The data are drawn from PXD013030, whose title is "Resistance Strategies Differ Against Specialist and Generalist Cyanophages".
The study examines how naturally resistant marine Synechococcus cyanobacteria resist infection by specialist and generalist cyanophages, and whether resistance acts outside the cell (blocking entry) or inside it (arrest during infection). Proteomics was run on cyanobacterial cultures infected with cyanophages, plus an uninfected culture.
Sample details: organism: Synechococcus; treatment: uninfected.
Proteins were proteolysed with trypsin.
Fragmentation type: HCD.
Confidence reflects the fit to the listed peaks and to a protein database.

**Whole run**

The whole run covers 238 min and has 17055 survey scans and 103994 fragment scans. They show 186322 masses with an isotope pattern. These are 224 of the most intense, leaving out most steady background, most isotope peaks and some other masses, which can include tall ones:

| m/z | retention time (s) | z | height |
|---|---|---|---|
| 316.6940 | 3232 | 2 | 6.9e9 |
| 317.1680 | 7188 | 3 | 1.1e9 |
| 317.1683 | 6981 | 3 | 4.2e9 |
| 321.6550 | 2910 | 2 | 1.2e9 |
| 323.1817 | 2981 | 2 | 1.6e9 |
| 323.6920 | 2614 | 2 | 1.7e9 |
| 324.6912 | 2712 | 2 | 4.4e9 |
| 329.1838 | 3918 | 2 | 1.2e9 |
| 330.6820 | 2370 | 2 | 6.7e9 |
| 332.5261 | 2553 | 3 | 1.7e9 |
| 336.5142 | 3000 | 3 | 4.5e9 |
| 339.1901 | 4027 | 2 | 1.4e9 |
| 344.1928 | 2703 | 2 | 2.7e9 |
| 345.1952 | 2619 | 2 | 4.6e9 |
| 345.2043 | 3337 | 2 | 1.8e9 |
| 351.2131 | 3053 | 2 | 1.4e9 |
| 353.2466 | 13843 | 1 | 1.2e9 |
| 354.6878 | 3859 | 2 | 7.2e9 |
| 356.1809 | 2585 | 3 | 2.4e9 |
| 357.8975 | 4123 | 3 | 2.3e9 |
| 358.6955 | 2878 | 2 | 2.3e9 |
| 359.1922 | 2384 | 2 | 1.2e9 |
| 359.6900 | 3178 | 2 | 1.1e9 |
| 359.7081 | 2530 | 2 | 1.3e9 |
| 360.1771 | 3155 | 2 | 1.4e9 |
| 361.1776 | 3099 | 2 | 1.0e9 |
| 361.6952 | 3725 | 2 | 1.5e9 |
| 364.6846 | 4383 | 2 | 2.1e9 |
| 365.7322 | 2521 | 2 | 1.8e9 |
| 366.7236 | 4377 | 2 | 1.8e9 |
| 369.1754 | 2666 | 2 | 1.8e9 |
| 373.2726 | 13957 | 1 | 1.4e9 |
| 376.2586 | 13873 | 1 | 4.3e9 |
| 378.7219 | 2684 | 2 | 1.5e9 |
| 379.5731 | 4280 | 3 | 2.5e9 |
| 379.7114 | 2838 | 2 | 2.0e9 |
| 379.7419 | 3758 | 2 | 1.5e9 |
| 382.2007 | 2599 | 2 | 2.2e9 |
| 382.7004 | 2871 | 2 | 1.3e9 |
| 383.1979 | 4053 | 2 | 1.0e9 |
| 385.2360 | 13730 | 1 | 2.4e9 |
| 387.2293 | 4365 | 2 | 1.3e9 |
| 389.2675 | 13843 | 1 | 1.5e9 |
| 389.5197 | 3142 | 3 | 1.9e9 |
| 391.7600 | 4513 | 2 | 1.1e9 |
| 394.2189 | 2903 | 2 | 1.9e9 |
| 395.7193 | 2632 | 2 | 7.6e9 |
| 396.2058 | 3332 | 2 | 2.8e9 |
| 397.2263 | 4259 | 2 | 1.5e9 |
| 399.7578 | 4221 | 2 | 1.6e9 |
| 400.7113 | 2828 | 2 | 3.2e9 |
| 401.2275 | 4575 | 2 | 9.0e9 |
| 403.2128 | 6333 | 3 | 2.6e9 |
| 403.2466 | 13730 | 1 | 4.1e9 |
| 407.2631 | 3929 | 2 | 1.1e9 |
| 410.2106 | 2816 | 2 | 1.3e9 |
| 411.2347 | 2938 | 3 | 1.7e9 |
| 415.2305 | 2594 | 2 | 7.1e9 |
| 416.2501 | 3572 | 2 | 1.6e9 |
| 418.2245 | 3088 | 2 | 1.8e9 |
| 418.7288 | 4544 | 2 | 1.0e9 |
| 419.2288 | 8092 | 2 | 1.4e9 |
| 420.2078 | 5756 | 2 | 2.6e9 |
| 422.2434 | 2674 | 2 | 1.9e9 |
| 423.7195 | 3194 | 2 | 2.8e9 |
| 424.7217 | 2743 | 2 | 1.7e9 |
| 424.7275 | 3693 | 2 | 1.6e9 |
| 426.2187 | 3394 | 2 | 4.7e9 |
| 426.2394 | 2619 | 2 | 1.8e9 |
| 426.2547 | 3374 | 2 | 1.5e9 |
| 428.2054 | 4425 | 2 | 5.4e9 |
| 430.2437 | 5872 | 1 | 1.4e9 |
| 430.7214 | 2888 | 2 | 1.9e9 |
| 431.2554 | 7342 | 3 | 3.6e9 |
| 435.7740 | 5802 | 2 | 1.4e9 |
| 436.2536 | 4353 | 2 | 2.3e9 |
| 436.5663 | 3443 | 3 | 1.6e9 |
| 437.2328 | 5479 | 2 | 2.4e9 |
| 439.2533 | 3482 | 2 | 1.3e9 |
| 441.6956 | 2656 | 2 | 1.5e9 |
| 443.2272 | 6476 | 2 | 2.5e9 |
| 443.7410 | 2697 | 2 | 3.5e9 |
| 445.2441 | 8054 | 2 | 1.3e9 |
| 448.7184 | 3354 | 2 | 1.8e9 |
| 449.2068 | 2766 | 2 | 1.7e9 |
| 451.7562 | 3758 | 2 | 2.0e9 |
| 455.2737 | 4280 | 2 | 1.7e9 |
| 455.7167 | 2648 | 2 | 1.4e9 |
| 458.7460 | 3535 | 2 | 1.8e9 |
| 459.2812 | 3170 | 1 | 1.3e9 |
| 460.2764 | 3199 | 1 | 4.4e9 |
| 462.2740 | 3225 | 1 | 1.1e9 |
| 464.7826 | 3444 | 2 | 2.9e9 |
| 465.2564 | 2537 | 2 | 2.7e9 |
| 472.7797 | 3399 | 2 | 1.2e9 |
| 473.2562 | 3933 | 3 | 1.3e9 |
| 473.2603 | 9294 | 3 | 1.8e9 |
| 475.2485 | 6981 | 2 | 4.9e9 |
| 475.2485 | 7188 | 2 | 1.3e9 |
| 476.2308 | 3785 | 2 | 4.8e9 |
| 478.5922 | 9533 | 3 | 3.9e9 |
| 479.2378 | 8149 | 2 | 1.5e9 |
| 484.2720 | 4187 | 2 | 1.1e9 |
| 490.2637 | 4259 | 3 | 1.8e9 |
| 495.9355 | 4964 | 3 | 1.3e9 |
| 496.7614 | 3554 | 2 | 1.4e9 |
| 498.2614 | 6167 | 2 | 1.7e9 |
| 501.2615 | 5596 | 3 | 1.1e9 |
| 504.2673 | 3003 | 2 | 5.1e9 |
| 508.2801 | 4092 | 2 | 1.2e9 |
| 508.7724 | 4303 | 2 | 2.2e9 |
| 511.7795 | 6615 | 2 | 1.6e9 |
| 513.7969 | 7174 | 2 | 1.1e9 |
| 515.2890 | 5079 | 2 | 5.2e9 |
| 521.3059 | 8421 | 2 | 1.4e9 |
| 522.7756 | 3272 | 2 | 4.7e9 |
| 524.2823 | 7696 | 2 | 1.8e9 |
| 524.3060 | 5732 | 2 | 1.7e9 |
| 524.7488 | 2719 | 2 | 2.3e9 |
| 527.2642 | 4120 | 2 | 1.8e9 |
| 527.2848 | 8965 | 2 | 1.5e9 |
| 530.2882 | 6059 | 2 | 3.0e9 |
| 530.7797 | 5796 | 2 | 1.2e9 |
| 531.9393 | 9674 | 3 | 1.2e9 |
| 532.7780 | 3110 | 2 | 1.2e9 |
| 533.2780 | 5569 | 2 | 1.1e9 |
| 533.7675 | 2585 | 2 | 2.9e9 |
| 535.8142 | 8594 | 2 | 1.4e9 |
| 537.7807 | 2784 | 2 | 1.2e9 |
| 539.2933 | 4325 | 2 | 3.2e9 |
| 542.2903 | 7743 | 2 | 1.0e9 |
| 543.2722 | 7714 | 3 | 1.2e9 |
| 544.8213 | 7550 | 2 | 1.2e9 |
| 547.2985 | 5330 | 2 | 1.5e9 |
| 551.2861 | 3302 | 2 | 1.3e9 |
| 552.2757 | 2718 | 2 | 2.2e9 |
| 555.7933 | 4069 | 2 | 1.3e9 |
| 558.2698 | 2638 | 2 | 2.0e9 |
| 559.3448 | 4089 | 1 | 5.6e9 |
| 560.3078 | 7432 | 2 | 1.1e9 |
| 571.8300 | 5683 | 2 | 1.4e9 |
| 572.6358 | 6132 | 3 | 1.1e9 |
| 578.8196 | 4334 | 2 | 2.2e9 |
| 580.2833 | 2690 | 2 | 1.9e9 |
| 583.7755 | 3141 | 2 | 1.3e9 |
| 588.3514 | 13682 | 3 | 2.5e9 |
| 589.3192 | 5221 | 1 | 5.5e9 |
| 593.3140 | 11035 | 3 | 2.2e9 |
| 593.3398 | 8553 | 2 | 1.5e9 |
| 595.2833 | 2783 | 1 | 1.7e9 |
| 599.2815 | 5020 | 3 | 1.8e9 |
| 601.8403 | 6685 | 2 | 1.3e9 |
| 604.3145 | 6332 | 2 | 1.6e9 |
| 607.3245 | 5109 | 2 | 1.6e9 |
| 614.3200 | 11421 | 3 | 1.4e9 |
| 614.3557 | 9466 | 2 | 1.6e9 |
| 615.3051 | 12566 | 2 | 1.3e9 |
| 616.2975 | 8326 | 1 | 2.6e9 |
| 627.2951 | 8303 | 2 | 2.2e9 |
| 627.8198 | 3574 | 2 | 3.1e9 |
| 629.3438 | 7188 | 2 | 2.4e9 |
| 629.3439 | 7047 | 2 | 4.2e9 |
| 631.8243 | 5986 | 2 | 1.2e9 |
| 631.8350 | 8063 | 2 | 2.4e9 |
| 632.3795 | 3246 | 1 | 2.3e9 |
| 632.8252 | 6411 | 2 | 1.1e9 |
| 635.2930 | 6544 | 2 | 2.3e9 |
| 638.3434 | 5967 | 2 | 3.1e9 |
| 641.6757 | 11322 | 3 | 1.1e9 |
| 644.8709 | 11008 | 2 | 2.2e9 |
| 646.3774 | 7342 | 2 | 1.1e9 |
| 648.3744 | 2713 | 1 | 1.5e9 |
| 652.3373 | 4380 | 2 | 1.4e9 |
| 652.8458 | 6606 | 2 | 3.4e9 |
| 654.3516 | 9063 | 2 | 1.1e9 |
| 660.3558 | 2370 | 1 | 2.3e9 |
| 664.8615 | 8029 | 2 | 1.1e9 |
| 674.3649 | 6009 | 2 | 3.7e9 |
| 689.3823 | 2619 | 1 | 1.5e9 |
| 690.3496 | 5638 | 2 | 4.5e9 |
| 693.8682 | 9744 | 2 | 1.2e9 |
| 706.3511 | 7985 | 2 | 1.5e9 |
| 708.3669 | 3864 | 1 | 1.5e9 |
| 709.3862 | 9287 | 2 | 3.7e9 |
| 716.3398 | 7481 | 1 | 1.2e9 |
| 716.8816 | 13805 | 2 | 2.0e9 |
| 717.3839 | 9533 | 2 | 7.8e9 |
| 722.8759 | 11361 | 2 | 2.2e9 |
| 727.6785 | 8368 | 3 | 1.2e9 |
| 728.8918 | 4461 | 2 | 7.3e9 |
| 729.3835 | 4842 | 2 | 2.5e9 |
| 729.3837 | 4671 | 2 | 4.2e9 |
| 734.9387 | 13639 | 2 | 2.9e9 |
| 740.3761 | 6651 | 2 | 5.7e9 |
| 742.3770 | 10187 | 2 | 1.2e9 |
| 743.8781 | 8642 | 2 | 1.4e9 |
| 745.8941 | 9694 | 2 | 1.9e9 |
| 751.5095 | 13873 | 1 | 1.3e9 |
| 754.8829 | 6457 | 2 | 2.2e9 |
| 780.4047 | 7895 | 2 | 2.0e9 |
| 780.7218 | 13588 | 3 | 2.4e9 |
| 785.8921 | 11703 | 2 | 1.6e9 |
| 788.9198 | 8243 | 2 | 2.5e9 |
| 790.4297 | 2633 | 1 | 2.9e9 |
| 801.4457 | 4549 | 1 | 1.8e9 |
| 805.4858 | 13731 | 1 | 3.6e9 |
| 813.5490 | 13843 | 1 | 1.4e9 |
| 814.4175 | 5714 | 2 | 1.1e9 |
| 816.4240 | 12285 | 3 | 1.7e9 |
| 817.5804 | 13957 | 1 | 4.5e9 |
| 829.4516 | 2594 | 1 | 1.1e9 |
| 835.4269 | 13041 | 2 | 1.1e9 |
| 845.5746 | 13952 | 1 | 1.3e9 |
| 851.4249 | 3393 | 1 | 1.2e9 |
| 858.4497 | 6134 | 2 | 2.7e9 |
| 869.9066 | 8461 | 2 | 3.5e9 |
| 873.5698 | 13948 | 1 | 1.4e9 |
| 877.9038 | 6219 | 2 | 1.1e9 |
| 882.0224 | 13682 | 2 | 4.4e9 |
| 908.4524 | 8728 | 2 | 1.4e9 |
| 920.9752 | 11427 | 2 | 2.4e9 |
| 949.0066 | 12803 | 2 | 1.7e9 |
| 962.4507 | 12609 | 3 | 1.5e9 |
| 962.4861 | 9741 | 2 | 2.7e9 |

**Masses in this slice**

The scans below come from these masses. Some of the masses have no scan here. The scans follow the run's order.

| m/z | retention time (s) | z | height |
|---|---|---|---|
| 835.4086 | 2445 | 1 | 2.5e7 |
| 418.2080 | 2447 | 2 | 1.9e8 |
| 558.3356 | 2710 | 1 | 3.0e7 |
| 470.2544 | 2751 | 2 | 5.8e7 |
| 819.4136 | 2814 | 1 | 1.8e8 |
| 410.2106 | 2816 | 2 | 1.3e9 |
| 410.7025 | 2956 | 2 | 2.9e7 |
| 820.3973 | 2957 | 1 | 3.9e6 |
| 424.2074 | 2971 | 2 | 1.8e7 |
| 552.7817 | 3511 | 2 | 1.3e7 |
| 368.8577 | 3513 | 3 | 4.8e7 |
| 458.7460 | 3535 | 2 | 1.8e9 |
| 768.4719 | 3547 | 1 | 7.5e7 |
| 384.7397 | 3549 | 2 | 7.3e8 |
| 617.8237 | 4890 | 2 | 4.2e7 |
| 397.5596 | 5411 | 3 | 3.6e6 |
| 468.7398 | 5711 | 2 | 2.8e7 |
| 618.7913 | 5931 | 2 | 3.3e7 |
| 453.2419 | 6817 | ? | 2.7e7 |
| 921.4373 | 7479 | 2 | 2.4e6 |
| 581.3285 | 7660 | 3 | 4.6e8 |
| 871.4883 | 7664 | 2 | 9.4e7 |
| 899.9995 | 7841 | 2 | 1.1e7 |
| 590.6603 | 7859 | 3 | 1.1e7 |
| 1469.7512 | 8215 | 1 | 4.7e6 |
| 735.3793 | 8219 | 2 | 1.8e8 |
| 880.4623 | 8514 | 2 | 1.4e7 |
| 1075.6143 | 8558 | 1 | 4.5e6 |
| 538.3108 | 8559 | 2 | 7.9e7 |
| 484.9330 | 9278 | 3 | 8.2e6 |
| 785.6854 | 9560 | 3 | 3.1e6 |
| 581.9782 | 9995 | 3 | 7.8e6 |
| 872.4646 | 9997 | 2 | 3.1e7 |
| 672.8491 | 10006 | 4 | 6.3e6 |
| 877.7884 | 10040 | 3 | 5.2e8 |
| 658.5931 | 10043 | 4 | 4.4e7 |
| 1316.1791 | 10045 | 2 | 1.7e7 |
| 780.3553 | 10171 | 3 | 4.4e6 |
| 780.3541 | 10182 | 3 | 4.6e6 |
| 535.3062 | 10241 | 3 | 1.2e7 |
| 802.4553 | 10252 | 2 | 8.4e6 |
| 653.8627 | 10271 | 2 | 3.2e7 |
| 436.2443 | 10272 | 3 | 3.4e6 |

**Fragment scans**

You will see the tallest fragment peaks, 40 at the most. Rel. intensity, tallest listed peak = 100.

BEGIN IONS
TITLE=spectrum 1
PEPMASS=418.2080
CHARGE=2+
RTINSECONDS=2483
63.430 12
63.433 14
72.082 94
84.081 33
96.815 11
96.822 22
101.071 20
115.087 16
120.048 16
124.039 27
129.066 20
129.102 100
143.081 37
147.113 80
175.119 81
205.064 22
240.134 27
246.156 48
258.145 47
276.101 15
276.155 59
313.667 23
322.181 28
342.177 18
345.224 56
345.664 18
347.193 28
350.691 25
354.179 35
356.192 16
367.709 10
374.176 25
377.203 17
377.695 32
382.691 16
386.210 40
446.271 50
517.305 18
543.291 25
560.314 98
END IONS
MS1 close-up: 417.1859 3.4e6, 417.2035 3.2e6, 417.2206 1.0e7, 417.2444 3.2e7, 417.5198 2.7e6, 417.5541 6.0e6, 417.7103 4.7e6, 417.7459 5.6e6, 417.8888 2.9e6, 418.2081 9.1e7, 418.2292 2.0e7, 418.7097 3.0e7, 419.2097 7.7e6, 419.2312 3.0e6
Ions assigned: y_1 +R 175.12 | y_2 +A 246.16 | y_3 +V 345.22 | y_4 +T 446.27 | y_5 +N 560.31 | y_6(2+) +M(+15.99) 354.18 | y_7(2+) +G 382.69 | b_2 +AG 129.07 | b_3 +M(+15.99) 276.10 | y_5-17 543.29 | y_6-64(2+) 322.18 | y_6-17(2+) 345.66 | y_7-64(2+) 350.69 | y_7-17(2+) 374.18 | a_2 101.07 | prec-64(2+) 386.21 | GM(+15.99) internal 205.06 | imm. V 72.08
Sequence: AGM(+15.99)NTVAR
Confidence: very strong

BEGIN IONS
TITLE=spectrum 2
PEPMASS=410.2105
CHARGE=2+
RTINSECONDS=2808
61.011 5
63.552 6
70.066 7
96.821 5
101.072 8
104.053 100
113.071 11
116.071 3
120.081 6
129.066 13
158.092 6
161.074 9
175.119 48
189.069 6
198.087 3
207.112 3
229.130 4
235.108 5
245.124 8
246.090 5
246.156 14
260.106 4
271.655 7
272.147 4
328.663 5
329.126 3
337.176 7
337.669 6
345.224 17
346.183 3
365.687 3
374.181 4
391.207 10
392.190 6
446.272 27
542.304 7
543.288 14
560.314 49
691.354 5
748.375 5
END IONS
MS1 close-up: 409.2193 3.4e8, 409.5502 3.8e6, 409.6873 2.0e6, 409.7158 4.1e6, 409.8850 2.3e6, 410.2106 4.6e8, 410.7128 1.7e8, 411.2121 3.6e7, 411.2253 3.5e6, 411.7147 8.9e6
Against scan 1, this peptide measures about 16.00 Da lighter. The peaks in common include scan 1's b_2, y_1, y_2, y_3, y_4 and y_5. Moved by the same mass, divided by the ion's charge: scan 1's b_3 to 260.11, y_6(2+) to 346.18.
Ions assigned: y_1 +R 175.12 | y_2 +A 246.16 | y_3 +V 345.22 | y_4 +T 446.27 | y_5 +N 560.31 | y_6 +M 691.35 | y_6(2+) 346.18 | y_7 +G 748.38 | b_2 +AG 129.07 | b_3 +M 260.11 | y_1-17 158.09 | y_2-17 229.13 | y_5-18 542.30 | y_5-17 543.29 | y_5-18(2+) 271.66 | y_5-17(2+) 272.15 | y_6-18(2+) 337.18 | y_6-17(2+) 337.67 | y_7-18(2+) 365.69 | a_2 101.07 | GM-28 internal 161.07 | GM internal 189.07 | MN internal 246.09 | imm. M 104.05
Sequence: AGMNTVAR
Confidence: very strong

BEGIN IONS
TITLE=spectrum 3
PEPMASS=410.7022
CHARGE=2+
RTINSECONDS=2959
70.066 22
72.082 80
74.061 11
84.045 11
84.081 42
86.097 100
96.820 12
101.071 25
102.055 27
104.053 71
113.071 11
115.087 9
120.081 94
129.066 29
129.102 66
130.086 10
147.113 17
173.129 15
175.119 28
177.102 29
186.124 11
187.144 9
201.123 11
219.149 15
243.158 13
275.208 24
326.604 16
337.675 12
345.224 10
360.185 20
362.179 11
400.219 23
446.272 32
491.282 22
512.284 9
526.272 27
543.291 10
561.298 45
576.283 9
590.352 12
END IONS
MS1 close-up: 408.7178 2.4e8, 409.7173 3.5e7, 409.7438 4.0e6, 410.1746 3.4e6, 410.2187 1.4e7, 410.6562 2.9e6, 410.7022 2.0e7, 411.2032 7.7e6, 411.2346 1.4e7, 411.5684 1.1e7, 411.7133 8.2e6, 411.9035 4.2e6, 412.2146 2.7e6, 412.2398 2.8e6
Relative to scan 2, this peptide measures about 0.98 Da heavier. Recurring here: that scan's b_2, y_1, y_3 and y_4. Moved by the same mass: scan 2's y_5 to 561.30.
Ions assigned: y_1 +R 175.12 | y_3 +VA 345.22 | y_4 +T 446.27 | y_5 +N(+0.98) 561.30 | b_2 +AG 129.07 | y_5-18 543.29 | a_2 101.07 | imm. V 72.08 | imm. T 74.06 | imm. M 104.05
Sequence: AGMN(+0.98)TVAR
Confidence: very strong

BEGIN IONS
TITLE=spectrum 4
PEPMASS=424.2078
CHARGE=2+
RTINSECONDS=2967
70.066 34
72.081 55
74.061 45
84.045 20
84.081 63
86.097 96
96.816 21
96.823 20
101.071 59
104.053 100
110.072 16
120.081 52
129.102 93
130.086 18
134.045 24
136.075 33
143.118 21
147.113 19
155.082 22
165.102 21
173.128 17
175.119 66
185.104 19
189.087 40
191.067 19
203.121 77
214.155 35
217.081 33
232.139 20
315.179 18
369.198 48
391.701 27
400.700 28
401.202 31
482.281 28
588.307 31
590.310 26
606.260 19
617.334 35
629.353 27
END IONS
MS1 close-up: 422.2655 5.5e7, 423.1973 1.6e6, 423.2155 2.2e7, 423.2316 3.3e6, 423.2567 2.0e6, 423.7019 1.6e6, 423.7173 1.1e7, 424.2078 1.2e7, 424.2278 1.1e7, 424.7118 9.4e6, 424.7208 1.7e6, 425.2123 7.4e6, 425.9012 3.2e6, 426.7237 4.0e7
Ions assigned: y_1 +R 175.12 | y_5 588.31 | a_2 101.07 | imm. V 72.08 | imm. M 104.05
Sequence: AGMNT(+27.99)VAR
Confidence: very weak

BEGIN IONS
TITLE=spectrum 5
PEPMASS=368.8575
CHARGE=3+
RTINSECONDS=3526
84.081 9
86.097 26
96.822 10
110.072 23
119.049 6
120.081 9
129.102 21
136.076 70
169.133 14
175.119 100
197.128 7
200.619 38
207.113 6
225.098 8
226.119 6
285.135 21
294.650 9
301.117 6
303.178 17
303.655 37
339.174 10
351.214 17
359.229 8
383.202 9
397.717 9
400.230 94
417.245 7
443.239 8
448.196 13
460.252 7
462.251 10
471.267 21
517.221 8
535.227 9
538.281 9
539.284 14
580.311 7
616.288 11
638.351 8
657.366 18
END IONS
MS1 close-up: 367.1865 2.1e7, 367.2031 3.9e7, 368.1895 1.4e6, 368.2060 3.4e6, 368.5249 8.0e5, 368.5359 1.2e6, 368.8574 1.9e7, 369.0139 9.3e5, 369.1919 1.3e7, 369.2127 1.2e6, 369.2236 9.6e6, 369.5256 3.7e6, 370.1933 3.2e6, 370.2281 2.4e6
Ions assigned: y_1 +R 175.12 | y_2 +Q 303.18 | y_3 +P 400.23 | y_3(2+) 200.62 | y_4 +A 471.27 | y_6 +SV 657.37 | y_7(2+) +H 397.72 | b_3 +YFH 448.20 | b_4 +S 535.23 | y_3-17 383.20 | y_8-18(2+) 462.25 | b_4-18 517.22 | b_5-18 616.29 | HS internal 225.10 | PQ internal 226.12 | FH internal 285.14 | imm. H 110.07 | imm. F 120.08 | imm. Y 136.08
Sequence: YFHSVAPQR
Confidence: very strong

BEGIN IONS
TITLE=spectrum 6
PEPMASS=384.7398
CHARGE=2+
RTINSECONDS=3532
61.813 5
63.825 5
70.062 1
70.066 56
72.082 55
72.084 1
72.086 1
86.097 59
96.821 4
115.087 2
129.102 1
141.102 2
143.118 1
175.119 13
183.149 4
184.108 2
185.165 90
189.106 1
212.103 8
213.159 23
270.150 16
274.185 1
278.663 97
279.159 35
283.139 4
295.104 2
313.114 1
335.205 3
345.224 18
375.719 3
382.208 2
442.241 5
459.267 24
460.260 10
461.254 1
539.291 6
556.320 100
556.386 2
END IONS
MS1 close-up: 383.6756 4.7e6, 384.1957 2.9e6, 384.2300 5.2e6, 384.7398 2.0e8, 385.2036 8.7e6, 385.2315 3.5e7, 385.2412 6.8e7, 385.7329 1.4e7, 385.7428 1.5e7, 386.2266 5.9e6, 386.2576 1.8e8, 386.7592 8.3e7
Ions assigned: y_1 +R 175.12 | y_2 +V 274.19 | y_3 +A 345.22 | y_4 +N 459.27 | y_5 +P 556.32 | y_5(2+) 278.66 | y_6(2+) +L 335.21 | b_2 +VL 213.16 | y_4-17 442.24 | y_5-17 539.29 | y_5-17(2+) 270.15 | a_2 185.17 | PN-28 internal 184.11 | PN internal 212.10 | PNA internal 283.14 | PNAV internal 382.21 | imm. P 70.07 | imm. V 72.08 | imm. L/I 86.10
Sequence: VLPNAVR
Confidence: very strong

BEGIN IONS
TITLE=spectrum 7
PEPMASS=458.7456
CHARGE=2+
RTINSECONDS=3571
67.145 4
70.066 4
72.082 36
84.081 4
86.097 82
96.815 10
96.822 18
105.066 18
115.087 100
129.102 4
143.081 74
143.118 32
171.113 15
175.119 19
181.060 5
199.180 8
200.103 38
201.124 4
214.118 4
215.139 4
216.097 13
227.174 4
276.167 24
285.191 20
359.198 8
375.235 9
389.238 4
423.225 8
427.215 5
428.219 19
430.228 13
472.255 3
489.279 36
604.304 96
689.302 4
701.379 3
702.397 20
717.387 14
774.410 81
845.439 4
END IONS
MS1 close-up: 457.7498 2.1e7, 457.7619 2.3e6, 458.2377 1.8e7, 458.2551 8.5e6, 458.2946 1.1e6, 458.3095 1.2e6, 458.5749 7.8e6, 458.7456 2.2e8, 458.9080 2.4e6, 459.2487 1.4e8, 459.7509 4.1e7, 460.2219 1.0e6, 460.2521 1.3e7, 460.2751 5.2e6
Ions assigned: y_1 +R 175.12 | y_6 717.39 | y_6(2+) 359.20 | y_7 +G 774.41 | y_8 +A 845.44 | y_8(2+) 423.23 | b_2 +AA 143.08 | b_3 +G 200.10 | a_2 115.09 | imm. V 72.08 | imm. K-17 84.08
Sequence: AAGDEAKVR
Confidence: very weak

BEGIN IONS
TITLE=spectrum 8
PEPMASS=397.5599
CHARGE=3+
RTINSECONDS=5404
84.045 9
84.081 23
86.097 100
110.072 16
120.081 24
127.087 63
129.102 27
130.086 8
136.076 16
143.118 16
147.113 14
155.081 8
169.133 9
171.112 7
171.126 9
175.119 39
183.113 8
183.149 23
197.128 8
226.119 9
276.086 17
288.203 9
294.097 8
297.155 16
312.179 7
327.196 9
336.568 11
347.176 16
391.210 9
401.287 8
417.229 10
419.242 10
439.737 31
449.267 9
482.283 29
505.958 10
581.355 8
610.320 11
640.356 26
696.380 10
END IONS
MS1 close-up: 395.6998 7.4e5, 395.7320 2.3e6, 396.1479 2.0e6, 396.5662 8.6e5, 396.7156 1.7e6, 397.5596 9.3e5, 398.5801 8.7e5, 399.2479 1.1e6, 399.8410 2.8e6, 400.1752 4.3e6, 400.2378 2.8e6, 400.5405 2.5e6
Ions assigned: y_1 +R 175.12 | y_2 +H 312.18 | y_4 +GI 482.28 | y_5 +V 581.36 | y_6 +D 696.38 | b_2 +PG 155.08 | b_3 +A 226.12 | b_4 +A 297.16 | b_7 +VVD 610.32 | a_2 127.09 | AV-28 internal 143.12 | AV internal 171.11 | imm. L/I 86.10 | imm. H 110.07
Sequence: PGAAVVDVGIHR
Confidence: very strong

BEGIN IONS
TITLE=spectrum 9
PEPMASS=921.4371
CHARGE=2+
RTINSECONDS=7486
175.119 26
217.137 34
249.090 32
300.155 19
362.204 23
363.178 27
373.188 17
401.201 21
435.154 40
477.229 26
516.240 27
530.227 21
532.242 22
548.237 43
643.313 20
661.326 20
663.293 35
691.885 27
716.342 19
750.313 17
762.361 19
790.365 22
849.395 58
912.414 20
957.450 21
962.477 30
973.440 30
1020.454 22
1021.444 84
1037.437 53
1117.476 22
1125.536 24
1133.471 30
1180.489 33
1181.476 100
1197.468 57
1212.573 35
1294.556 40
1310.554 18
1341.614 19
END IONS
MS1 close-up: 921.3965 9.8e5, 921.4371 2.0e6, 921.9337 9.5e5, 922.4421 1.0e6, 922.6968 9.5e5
Ions assigned: nothing assigned
Sequence: not identified

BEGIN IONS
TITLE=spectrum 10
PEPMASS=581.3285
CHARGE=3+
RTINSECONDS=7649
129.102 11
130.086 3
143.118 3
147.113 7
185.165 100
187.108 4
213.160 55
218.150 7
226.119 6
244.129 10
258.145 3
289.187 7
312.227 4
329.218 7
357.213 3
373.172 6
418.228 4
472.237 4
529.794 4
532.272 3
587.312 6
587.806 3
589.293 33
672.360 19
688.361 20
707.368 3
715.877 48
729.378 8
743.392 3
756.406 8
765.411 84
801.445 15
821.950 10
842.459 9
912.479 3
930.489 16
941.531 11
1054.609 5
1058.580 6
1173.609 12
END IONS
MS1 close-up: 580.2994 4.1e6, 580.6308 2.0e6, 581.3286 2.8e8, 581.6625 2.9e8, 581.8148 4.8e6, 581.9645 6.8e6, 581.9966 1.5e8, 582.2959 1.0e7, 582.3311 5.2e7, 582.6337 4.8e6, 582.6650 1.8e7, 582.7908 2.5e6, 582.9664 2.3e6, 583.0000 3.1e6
Ions assigned: y_1 +K 147.11 | y_2 +A 218.15 | y_3 +A 289.19 | y_4 +E 418.23 | y_5 +N 532.27 | y_6 +G 589.29 | y_7 +V 688.36 | y_8 +L 801.45 | y_9 +E 930.49 | y_10 +K 1058.58 | y_10(2+) 529.79 | y_11 +D 1173.61 | y_11(2+) 587.31 | y_13(2+) +GI 672.36 | y_14(2+) +S 715.88 | y_15(2+) +V 765.41 | y_16(2+) +I 821.95 | b_2 +VI 213.16 | b_3 +V 312.23 | b_9 941.53 | b_10 +L 1054.61 | y_1-18 129.10 | y_1-17 130.09 | y_9-18 912.48 | y_14-17(2+) 707.37 | y_15-18(2+) 756.41 | a_2 185.17 | VS internal 187.11 | DK internal 244.13 | KE internal 258.15 | IDK internal 357.21 | DKE internal 373.17
Sequence: VIVSGIDKELVGNEAAK
Confidence: very strong

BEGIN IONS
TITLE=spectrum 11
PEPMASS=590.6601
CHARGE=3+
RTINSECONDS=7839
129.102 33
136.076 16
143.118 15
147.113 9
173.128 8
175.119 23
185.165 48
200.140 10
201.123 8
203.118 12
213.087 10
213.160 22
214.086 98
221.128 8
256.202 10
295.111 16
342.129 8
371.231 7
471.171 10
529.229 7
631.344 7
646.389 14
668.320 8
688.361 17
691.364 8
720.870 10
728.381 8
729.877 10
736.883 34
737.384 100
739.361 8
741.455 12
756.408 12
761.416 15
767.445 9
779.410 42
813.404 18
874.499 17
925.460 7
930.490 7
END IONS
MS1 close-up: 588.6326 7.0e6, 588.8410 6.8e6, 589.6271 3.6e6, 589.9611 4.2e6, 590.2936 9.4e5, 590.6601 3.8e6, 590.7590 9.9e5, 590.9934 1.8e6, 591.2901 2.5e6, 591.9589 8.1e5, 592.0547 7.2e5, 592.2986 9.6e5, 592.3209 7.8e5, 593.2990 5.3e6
Ions assigned: y_1 +K 147.11 | y_7 688.36 | y_9 +EL 930.49 | y_14(2+) 729.88 | y_15(2+) +V 779.41 | b_2 +VI 213.16 | y_1-18 129.10 | y_2-18 200.14 | y_2-17 201.12 | y_14-18(2+) 720.87 | a_2 185.17 | KEL internal 371.23
Sequence: VIVS(+27.99)GIDKELVGNEAAK
Confidence: very weak

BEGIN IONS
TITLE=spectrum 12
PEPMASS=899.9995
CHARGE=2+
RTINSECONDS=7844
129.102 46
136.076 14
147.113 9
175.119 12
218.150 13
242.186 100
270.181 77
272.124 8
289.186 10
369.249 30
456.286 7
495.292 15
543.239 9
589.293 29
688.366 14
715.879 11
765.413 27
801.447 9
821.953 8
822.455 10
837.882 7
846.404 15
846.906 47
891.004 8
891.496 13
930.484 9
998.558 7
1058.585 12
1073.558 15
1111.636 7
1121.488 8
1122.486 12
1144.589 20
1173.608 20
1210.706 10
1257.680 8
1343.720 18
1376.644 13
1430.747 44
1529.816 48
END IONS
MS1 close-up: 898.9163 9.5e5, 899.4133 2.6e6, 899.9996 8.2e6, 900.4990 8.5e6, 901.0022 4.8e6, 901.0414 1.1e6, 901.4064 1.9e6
Against scan 10, this peptide measures about 57.02 Da heavier. Recurring here: that scan's y_7, y_8, y_9, y_10, y_11, y_14(2+), y_15(2+) and y_16(2+). Shifted by that mass: scan 10's b_2 to 270.18, b_3 to 369.25, b_9 to 998.56, b_10 to 1111.64.
Ions assigned: y_1 +K 147.11 | y_2 +A 218.15 | y_3 +A 289.19 | y_6 +GNE 589.29 | y_7 +V 688.37 | y_8 +L 801.45 | y_9 +E 930.48 | y_10 +K 1058.59 | y_11 +D 1173.61 | y_13 +GI 1343.72 | y_14 +S 1430.75 | y_14(2+) 715.88 | y_15 +V 1529.82 | y_15(2+) 765.41 | y_16(2+) +I 821.95 | b_2 +(+57.02)-VI 270.18 | b_3 +V 369.25 | b_4 +S 456.29 | b_9 998.56 | b_10 +L 1111.64 | b_11 +V 1210.71 | b_5-18 495.29 | a_1 129.10 | a_2 242.19 | EAA internal 272.12 | y_16(2+) M+1 822.46
Sequence: (+57.02)-VIVSGIDKELVGNEAAK
Confidence: moderate

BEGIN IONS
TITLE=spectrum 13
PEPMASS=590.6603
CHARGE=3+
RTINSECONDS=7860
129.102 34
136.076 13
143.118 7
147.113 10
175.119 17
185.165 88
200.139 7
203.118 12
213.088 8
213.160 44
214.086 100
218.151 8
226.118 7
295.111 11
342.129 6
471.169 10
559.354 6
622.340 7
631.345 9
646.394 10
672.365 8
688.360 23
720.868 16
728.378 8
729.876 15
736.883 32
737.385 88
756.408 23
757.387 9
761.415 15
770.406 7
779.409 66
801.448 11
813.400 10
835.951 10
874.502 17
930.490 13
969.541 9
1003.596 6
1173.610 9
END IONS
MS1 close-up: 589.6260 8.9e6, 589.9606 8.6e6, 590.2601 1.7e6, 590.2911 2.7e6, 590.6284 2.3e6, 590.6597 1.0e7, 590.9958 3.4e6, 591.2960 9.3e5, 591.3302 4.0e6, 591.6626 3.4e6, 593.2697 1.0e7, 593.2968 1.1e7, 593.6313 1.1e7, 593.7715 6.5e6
Compared with scan 10, this peptide measures about 28.00 Da heavier. Shared peaks include that scan's b_2, y_1, y_2, y_7, y_8, y_9, y_11 and y_13(2+). Shifted by that mass, divided by the ion's charge: scan 10's y_14(2+) to 729.88, y_15(2+) to 779.41, y_16(2+) to 835.95.
Ions assigned: y_1 +K 147.11 | y_2 +A 218.15 | y_7 688.36 | y_8 +L 801.45 | y_9 +E 930.49 | y_11 +DK 1173.61 | y_13(2+) +GI 672.37 | y_14(2+) +S(+27.99) 729.88 | y_15(2+) +V 779.41 | y_16(2+) +I 835.95 | b_2 +VI 213.16 | y_1-18 129.10 | y_2-18 200.14 | y_14-18(2+) 720.87 | y_15-18(2+) 770.41 | a_2 185.17
Sequence: VIVS(+27.99)GIDKELVGNEAAK
Confidence: strong

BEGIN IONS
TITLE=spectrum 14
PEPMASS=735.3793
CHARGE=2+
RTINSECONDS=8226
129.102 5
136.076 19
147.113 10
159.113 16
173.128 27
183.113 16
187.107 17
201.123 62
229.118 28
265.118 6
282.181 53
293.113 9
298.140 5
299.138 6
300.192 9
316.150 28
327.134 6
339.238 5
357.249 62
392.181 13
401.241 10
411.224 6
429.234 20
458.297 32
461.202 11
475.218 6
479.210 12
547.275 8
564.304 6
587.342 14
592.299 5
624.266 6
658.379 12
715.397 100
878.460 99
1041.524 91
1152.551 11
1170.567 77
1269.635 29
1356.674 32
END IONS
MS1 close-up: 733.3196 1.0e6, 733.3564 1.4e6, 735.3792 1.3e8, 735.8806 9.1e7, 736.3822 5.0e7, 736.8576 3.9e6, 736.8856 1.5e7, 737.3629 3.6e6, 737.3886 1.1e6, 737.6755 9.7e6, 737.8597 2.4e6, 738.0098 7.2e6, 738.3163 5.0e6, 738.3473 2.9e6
Ions assigned: y_1 +K 147.11 | y_3 +PL 357.25 | y_4 +T 458.30 | y_5 +E 587.34 | y_6 +A 658.38 | y_7 +G 715.40 | y_8 +Y 878.46 | y_9 +Y 1041.52 | y_10 +E 1170.57 | y_11 +V 1269.64 | y_12 +S 1356.67 | b_2 +IS 201.12 | b_3 +V 300.19 | b_4 +E 429.23 | b_5 +Y 592.30 | y_1-18 129.10 | y_3-18 339.24 | y_10-18 1152.55 | b_2-18 183.11 | b_3-18 282.18 | b_4-18 411.22 | a_2 173.13 | a_4 401.24 | a_5 564.30 | SV-28 internal 159.11 | SV internal 187.11 | VE internal 229.12 | EY-28 internal 265.12 | EY internal 293.11 | SVE-18 internal 298.14 | YY-28 internal 299.14 | SVE internal 316.15 | YY internal 327.13 | VEY internal 392.18 | SVEY internal 479.21 | imm. Y 136.08
Sequence: ISVEYYGAETPLK
Confidence: very strong

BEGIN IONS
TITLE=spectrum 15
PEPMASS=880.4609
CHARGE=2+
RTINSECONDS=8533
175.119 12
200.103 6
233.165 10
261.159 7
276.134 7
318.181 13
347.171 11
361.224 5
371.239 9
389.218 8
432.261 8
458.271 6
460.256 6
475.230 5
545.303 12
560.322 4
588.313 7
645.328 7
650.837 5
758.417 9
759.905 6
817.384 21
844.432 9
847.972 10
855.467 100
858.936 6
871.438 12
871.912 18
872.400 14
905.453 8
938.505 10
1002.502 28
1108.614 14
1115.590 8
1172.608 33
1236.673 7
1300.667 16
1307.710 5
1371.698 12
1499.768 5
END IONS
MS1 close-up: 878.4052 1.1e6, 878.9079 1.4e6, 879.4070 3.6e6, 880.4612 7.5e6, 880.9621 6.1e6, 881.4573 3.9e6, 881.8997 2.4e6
Ions assigned: y_1 +R 175.12 | y_3 +PV 371.24 | y_4 +S 458.27 | y_5 +S 545.30 | y_9 855.47 | y_11 +LM(+15.99) 1115.59 | y_12 +G 1172.61 | y_13 +Q 1300.67 | y_13(2+) 650.84 | y_14 +A 1371.70 | y_16 +GA 1499.77 | b_2 +IF 261.16 | b_3 +G 318.18 | b_4 +A 389.22 | b_5 +A 460.26 | b_6 +Q 588.31 | b_7 +G 645.33 | b_8 +L 758.42 | b_9 +M(+15.99) 905.45 | b_10 +P 1002.50 | y_10-64 938.51 | y_12-64 1108.61 | y_13-64 1236.67 | y_14-64 1307.71 | a_2 233.17 | a_4 361.22 | a_5 432.26 | a_6 560.32 | AQ internal 200.10 | FGA internal 276.13 | FGAA internal 347.17
Sequence: IFGAAQGLM(+15.99)PGGVSSPVR
Confidence: very strong

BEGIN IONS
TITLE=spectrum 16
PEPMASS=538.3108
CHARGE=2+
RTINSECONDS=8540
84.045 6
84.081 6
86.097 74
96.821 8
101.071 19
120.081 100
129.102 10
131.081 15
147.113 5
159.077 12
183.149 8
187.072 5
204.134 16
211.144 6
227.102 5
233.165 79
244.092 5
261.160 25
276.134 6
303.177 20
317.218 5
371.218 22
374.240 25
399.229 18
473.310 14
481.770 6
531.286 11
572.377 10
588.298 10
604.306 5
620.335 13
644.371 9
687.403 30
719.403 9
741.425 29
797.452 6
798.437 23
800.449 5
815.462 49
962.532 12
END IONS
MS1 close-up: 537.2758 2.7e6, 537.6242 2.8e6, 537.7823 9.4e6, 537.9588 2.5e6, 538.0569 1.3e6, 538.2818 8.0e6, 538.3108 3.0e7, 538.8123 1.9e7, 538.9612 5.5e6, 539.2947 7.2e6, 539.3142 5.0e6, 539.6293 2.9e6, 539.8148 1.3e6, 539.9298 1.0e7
Ions assigned: y_1 +K 147.11 | y_2 +N 261.16 | y_8 962.53 | y_8(2+) 481.77 | b_3 +ILF 374.24 | b_4 +V 473.31 | b_5 +V 572.38 | b_7 +EN 815.46 | y_1-18 129.10 | b_7-18 797.45 | b_7-17 798.44 | EN internal 244.09 | imm. E-18 84.05 | imm. K-17 84.08 | imm. L/I 86.10 | imm. F 120.08
Sequence: ILFVVENNK
Confidence: strong
Other possibilities: IFLVVENNK, very weak
The order of two neighbouring residues is in doubt.

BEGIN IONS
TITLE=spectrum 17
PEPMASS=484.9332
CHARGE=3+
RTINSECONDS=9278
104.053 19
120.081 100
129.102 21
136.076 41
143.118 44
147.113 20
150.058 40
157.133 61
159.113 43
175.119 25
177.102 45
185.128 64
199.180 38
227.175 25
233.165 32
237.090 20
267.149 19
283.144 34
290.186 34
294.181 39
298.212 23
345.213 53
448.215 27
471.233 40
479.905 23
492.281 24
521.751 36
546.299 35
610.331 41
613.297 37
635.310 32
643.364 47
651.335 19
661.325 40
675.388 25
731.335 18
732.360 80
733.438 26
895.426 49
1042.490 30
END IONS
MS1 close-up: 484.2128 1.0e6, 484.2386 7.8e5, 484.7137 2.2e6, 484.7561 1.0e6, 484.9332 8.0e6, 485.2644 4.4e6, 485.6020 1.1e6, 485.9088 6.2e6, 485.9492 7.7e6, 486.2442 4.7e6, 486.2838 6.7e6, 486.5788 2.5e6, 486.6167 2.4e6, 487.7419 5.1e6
Ions assigned: y_1 +R 175.12 | y_4 +GEK(+57.02) 546.30 | y_5 +D 661.33 | y_6 +A 732.36 | y_7 +Y 895.43 | y_7(2+) 448.22 | y_8 +F 1042.49 | y_8(2+) 521.75 | b_2 +LA 185.13 | b_3 +L 298.21 | a_2 157.13 | LL-28 internal 199.18 | LL internal 227.18 | imm. F 120.08 | imm. Y 136.08
Sequence: LALLFYADGEK(+57.02)R
Confidence: weak
Other possibilities: LALLFYADGE(+57.02)KR, very weak
These differ only in where the modification sits.

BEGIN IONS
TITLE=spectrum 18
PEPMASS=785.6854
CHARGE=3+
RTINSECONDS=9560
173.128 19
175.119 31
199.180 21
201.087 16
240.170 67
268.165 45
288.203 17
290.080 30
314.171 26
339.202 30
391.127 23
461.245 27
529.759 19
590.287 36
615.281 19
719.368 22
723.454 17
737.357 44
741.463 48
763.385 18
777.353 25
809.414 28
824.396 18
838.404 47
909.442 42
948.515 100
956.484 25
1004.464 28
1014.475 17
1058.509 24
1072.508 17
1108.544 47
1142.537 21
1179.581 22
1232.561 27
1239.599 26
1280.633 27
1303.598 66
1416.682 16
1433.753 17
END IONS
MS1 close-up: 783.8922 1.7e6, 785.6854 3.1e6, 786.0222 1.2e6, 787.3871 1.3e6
Ions assigned: y_1 +R 175.12 | y_5 461.25 | y_6 +E 590.29 | y_7 +F 737.36 | y_8 +T 838.40 | y_9 +A 909.44 | y_10 +Y 1072.51
Sequence: M(+15.99)DEETLKAEGYYATFEAAGSR
Confidence: strong
Probably co-isolated: C(+57.02)ETAC(+57.02)PTDFLSIR (2+, m/z 785.35): y_2 288.20 | b_2 290.08 | b_3 391.13 | y_8 948.52 | y_9 1108.54 | y_10 1179.58 | y_11 1280.63

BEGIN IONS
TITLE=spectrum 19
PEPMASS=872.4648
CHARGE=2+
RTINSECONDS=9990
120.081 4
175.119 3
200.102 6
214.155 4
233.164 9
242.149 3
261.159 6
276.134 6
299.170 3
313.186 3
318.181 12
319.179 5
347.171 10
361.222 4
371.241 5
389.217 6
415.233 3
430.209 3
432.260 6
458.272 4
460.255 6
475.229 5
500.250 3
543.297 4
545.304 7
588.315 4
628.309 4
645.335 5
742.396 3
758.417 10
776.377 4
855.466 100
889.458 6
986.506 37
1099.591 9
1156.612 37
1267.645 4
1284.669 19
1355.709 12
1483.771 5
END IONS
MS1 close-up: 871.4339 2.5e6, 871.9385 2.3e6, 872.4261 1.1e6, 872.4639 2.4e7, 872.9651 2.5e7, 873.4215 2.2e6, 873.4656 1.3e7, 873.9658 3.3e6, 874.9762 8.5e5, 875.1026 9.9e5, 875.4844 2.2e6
Compared with scan 15, the neutral mass is about 15.99 Da lighter. Recurring here: that scan's b_6, b_7, b_8, y_1, y_3, y_4, y_5 and y_9. Moved by the same mass: scan 15's b_9 to 889.46, b_10 to 986.51, y_11 to 1099.59, y_12 to 1156.61, y_13 to 1284.67.
Ions assigned: y_1 +R 175.12 | y_3 +PV 371.24 | y_4 +S 458.27 | y_5 +S 545.30 | y_9 855.47 | y_11 +LM 1099.59 | y_12 +G 1156.61 | y_13 +Q 1284.67 | y_14 +A 1355.71 | y_16 +GA 1483.77 | b_2 +IF 261.16 | b_3 +G 318.18 | b_4 +A 389.22 | b_5 +A 460.26 | b_6 +Q 588.32 | b_7 +G 645.34 | b_8 +L 758.42 | b_9 +M 889.46 | b_10 +P 986.51 | y_13-17 1267.65 | b_7-17 628.31 | a_2 233.16 | a_4 361.22 | a_5 432.26 | AQ internal 200.10 | FGA internal 276.13 | QGL internal 299.17 | FGAA internal 347.17 | QGLM internal 430.21 | imm. F 120.08
Sequence: IFGAAQGLMPGGVSSPVR
Confidence: very strong

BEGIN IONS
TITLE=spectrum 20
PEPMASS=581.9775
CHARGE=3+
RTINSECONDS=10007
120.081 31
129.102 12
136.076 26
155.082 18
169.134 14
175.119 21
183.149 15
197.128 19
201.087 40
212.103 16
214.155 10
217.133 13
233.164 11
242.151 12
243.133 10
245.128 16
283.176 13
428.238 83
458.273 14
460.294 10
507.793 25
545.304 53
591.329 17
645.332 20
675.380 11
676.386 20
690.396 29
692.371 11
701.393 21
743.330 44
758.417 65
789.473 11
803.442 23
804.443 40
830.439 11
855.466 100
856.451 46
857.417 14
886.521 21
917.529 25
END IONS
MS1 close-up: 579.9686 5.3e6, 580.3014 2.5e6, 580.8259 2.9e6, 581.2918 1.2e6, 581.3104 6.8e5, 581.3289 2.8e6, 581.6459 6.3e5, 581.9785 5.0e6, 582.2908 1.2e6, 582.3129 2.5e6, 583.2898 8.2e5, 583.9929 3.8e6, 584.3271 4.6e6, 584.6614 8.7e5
The same neutral mass as scan 19, in a different charge state and at about the same time. Shared peaks include scan 19's b_7, b_8, y_1, y_4, y_5 and y_9.
Ions assigned: y_1 +R 175.12 | y_4 +SPV 458.27 | y_5 +S 545.30 | y_7 +GV 701.39 | y_9 +PG 855.47 | y_9(2+) 428.24 | b_7 645.33 | b_8 +L 758.42 | a_2 233.16 | PG internal 155.08 | PV-28 internal 169.13 | PV internal 197.13 | PGG internal 212.10 | imm. F 120.08
Sequence: IFGAAQGLMPGGVSSPVR
Confidence: strong

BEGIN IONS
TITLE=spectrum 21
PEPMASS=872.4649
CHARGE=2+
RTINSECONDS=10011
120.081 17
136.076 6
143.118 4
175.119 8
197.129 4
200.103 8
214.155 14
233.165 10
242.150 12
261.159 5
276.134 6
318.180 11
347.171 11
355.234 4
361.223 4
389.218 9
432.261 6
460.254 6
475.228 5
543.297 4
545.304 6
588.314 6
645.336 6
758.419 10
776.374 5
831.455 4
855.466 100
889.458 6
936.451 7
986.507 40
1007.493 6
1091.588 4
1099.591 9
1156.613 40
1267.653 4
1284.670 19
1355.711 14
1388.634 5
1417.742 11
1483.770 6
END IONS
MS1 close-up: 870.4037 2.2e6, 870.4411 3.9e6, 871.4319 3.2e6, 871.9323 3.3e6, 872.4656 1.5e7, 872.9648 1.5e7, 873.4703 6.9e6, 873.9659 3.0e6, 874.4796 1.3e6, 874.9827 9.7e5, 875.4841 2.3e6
The same precursor as scan 19 and at about the same time. Shared peaks include that scan's y_1, y_5, y_9, y_11, y_12, y_13, y_14 and y_16.
Ions assigned: y_1 +R 175.12 | y_5 545.30 | y_9 855.47 | y_11 +LM 1099.59 | y_12 +G 1156.61 | y_13 +Q 1284.67 | y_14 +A 1355.71 | y_16 +GA 1483.77 | b_2 +IF 261.16 | b_3 +G 318.18 | b_4 +A 389.22 | b_5 +A 460.25 | b_6 +Q 588.31 | b_7 +G 645.34 | b_8 +L 758.42 | b_9 +M 889.46 | b_10 +P 986.51 | y_13-17 1267.65 | a_2 233.17 | a_4 361.22 | a_5 432.26 | PV internal 197.13 | AQ internal 200.10 | FGA internal 276.13 | FGAA internal 347.17 | imm. F 120.08
Sequence: IFGAAQGLMPGGVSSPVR
Confidence: very strong

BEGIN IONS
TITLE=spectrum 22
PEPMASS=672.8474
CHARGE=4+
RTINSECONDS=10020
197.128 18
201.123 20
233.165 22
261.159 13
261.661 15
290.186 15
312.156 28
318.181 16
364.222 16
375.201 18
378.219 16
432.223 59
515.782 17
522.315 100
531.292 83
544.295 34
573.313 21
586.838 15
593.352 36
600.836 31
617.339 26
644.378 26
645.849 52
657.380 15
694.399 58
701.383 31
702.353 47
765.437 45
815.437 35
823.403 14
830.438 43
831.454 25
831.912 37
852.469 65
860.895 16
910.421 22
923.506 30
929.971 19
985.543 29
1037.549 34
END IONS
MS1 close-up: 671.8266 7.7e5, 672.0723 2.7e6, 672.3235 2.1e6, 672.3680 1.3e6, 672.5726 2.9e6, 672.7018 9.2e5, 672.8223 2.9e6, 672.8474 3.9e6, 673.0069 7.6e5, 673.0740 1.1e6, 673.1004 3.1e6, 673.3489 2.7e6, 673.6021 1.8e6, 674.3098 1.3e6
Ions assigned: y_4 522.32 | y_4(2+) 261.66 | y_5 +A 593.35 | y_6 +T 694.40 | y_7 +A 765.44 | y_8 +S 852.47 | y_9 +A 923.51 | y_10 +N 1037.55 | y_12(2+) +PV 617.34 | y_13(2+) +G 645.85 | y_16(2+) +DEQ 831.91 | y_18(2+) +PV 929.97 | b_2 +(+57.02)-IF 318.18 | b_3 +N 432.22 | b_4 +V 531.29 | b_5 +L 644.38 | b_7 +GE 830.44 | y_16-17(2+) 823.40 | a_2 290.19 | PV internal 197.13 | PVD internal 312.16
Sequence: (+57.02)-IFNVLGEPVDEQGPVNASATAPIHR
Confidence: moderate

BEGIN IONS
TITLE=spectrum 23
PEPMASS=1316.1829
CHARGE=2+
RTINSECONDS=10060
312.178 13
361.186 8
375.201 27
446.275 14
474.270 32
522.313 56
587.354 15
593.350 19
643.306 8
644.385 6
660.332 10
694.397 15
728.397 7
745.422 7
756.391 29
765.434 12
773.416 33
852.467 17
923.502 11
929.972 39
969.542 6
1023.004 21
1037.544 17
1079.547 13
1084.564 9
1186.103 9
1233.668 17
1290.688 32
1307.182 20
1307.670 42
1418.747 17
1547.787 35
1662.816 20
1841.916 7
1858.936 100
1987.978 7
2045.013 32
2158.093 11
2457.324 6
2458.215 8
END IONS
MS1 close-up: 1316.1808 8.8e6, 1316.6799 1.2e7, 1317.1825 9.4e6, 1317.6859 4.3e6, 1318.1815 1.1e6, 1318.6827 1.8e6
Ions assigned: y_2 +HR 312.18 | y_4 +PI 522.31 | y_5 +A 593.35 | y_6 +T 694.40 | y_7 +A 765.43 | y_8 +S 852.47 | y_9 +A 923.50 | y_10 +N 1037.54 | y_12 +PV 1233.67 | y_13 +G 1290.69 | y_14 +Q 1418.75 | y_15 +E 1547.79 | y_16 +D 1662.82 | y_18 +PV 1858.94 | y_18(2+) 929.97 | y_19 +E 1987.98 | y_20 +G 2045.01 | y_20(2+) 1023.00 | y_21 +L 2158.09 | y_21(2+) 1079.55 | y_23(2+) +NV 1186.10 | b_3 +IFN 375.20 | b_4 +V 474.27 | b_5 +L 587.35 | b_7 +GE 773.42 | b_9 +PV 969.54 | b_10 +D 1084.56 | y_18-17 1841.92 | b_7-17 756.39 | a_4 446.28 | a_7 745.42 | prec-18(2+) 1307.18 | prec-17(2+) 1307.67 | FNV internal 361.19
Sequence: IFNVLGEPVDEQGPVNASATAPIHR
Confidence: very strong

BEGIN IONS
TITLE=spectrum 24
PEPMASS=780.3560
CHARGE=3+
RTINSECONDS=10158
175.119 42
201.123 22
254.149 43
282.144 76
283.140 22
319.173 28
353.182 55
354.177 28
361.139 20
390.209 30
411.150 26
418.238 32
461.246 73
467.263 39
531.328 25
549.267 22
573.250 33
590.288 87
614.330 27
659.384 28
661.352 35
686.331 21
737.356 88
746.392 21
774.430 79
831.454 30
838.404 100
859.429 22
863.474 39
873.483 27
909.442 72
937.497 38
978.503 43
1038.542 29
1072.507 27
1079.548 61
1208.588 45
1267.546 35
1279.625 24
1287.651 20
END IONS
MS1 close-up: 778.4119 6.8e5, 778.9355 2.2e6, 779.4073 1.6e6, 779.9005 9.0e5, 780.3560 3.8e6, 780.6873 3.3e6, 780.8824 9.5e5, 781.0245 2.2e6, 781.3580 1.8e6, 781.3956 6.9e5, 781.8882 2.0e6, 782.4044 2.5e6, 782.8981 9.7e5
Compared with scan 18, this peptide measures about 15.99 Da lighter. The peaks in common include scan 18's y_1, y_5, y_6, y_7, y_8, y_9 and y_10.
Ions assigned: y_1 +R 175.12 | y_3 +GS 319.17 | y_4 +A 390.21 | y_5 +A 461.25 | y_6 +E 590.29 | y_7 +F 737.36 | y_8 +T 838.40 | y_9 +A 909.44 | y_10 +Y 1072.51 | b_11 1267.55
Sequence: MDEETLKAEGYYATFEAAGSR
Confidence: strong

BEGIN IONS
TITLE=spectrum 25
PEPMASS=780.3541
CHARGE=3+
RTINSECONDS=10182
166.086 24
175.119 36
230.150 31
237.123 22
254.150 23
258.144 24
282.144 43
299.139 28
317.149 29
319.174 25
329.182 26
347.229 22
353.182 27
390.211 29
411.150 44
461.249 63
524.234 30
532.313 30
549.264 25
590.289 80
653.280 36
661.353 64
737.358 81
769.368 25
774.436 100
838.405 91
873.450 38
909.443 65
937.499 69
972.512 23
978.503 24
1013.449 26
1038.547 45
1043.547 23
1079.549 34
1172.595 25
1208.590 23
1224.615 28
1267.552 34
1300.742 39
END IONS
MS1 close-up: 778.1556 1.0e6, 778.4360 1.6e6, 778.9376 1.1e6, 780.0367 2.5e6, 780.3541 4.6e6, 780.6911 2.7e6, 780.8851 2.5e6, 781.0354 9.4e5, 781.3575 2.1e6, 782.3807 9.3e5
The same precursor as scan 24 and at about the same time. Recurring here: that scan's y_1, y_3, y_4, y_5, y_6, y_7, y_8 and y_9.
Ions assigned: y_1 +R 175.12 | y_3 +GS 319.17 | y_4 +A 390.21 | y_5 +A 461.25 | y_6 +E 590.29 | y_7 +F 737.36 | y_8 +T 838.41 | y_9 +A 909.44 | b_9(2+) 524.23 | b_11 +GY 1267.55 | KAE internal 329.18
Sequence: MDEETLKAEGYYATFEAAGSR
Confidence: very strong

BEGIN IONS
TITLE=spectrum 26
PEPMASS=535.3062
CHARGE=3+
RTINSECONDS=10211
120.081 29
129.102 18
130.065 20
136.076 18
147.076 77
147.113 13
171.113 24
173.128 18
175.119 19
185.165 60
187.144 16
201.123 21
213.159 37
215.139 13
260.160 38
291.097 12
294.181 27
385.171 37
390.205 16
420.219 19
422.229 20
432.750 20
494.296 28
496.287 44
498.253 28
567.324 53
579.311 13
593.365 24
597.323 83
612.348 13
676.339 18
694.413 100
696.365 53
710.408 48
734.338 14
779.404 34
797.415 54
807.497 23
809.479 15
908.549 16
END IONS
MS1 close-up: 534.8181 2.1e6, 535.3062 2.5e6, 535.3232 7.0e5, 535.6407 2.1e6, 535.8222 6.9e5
Ions assigned: y_1 +K 147.11 | y_2 +F 294.18 | y_4 +TV 494.30 | y_5 +V 593.37 | y_6 +T 694.41 | y_7 +I 807.50 | y_8 +T 908.55 | b_4 496.29 | b_5 +A 567.32 | b_6 +E 696.37 | b_7 +T 797.42 | y_1-18 129.10 | b_7-18 779.40 | b_7-18(2+) 390.21 | b_11-18(2+) 597.32 | TV-28 internal 173.13 | TI-28 internal 187.14 | TV internal 201.12 | TI internal 215.14 | imm. F 120.08
Sequence: REPLAETITVTVFK
Confidence: very strong

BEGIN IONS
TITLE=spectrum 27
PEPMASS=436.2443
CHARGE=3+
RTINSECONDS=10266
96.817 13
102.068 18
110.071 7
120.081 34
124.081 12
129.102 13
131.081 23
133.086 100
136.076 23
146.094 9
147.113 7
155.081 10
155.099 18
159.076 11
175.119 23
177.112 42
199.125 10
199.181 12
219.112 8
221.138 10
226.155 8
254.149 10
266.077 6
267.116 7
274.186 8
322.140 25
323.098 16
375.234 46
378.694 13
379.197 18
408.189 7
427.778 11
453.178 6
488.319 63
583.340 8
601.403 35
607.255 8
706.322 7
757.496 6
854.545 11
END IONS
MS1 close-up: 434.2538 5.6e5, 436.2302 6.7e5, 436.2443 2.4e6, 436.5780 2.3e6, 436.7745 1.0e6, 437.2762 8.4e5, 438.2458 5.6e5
Ions assigned: y_1 +R 175.12 | y_2 +V 274.19 | y_3 +T 375.23 | y_4 +L 488.32 | y_5 +L 601.40 | y_7 +GV 757.50 | y_8 +P 854.55 | y_8(2+) 427.78 | b_2 +SA 159.08 | b_3 +Y 322.14 | b_4 +M 453.18 | b_6 +PG 607.26 | b_7 +V 706.32 | a_2 131.08 | PG internal 155.08 | PGV internal 254.15 | imm. Y 136.08
Sequence: SAYMPGVLLTVR
Confidence: very strong

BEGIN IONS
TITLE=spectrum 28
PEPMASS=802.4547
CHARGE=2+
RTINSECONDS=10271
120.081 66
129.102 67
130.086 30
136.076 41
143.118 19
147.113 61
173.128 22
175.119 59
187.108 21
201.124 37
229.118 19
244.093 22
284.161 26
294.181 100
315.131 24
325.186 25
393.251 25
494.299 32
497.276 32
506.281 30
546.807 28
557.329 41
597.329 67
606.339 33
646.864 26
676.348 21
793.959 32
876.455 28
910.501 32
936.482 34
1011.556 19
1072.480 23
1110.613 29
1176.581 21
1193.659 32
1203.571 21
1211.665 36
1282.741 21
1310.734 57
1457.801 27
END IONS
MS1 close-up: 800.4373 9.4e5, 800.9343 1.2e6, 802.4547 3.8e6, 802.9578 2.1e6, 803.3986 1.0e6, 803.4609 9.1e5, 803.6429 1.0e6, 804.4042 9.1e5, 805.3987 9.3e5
The same neutral mass as scan 26, at another charge. Recurring here: that scan's y_1, y_2 and y_4.
Ions assigned: y_1 +K 147.11 | y_2 +F 294.18 | y_3 +V 393.25 | y_4 +T 494.30 | b_8 910.50 | b_9 +T 1011.56 | b_9(2+) 506.28 | b_10 +V 1110.61 | b_11 +T 1211.67 | b_11(2+) 606.34 | b_12 +V 1310.73 | b_13 +F 1457.80 | y_1-18 129.10 | y_1-17 130.09 | b_9-18(2+) 497.28 | b_10-18(2+) 546.81 | b_11-18 1193.66 | b_11-18(2+) 597.33 | b_12-18(2+) 646.86 | a_12 1282.74 | TV-28 internal 173.13 | TV internal 201.12 | imm. F 120.08
Sequence: REPLAETITVTVFK
Confidence: strong

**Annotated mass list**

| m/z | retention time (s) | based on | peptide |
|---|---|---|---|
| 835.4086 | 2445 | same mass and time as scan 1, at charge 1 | AGM(+15.99)NTVAR |
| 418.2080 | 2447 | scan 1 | AGM(+15.99)NTVAR |
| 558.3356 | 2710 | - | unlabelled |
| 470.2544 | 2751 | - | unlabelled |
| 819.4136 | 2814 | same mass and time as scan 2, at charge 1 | AGMNTVAR |
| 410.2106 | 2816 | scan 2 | AGMNTVAR |
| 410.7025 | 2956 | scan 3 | AGMN(+0.98)TVAR |
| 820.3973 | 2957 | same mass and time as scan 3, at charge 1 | AGMN(+0.98)TVAR |
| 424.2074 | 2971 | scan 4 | AGMNT(+27.99)VAR (only a guess) |
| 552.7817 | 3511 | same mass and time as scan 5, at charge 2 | YFHSVAPQR |
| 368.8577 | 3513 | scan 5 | YFHSVAPQR |
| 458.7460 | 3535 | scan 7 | AAGDEAKVR (only a guess) |
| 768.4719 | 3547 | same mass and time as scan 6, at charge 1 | VLPNAVR |
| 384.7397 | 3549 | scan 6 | VLPNAVR |
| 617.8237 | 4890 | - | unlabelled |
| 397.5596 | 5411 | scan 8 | PGAAVVDVGIHR |
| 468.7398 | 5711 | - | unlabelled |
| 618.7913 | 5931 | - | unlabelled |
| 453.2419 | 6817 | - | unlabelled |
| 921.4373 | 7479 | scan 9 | unlabelled |
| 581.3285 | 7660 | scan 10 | VIVSGIDKELVGNEAAK |
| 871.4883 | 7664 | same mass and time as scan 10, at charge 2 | VIVSGIDKELVGNEAAK |
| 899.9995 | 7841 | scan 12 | (+57.02)-VIVSGIDKELVGNEAAK (uncertain) |
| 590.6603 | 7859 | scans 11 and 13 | VIVS(+27.99)GIDKELVGNEAAK |
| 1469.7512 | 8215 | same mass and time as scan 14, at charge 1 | ISVEYYGAETPLK |
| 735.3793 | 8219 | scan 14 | ISVEYYGAETPLK |
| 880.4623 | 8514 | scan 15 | IFGAAQGLM(+15.99)PGGVSSPVR |
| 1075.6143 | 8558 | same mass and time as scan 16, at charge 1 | ILFVVENNK |
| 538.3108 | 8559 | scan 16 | ILFVVENNK |
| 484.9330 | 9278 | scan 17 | LALLFYADGEK(+57.02)R (only a guess) |
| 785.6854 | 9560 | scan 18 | M(+15.99)DEETLKAEGYYATFEAAGSR |
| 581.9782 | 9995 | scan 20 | IFGAAQGLMPGGVSSPVR |
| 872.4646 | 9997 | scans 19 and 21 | IFGAAQGLMPGGVSSPVR |
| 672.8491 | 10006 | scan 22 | (+57.02)-IFNVLGEPVDEQGPVNASATAPIHR (uncertain) |
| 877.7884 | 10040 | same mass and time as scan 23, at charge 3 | IFNVLGEPVDEQGPVNASATAPIHR |
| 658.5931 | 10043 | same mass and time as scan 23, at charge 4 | IFNVLGEPVDEQGPVNASATAPIHR |
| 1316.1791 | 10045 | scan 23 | IFNVLGEPVDEQGPVNASATAPIHR |
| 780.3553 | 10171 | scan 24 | MDEETLKAEGYYATFEAAGSR |
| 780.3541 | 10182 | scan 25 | MDEETLKAEGYYATFEAAGSR |
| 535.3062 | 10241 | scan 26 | REPLAETITVTVFK |
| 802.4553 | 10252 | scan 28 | REPLAETITVTVFK |
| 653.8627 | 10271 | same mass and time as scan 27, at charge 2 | SAYMPGVLLTVR |
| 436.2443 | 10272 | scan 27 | SAYMPGVLLTVR |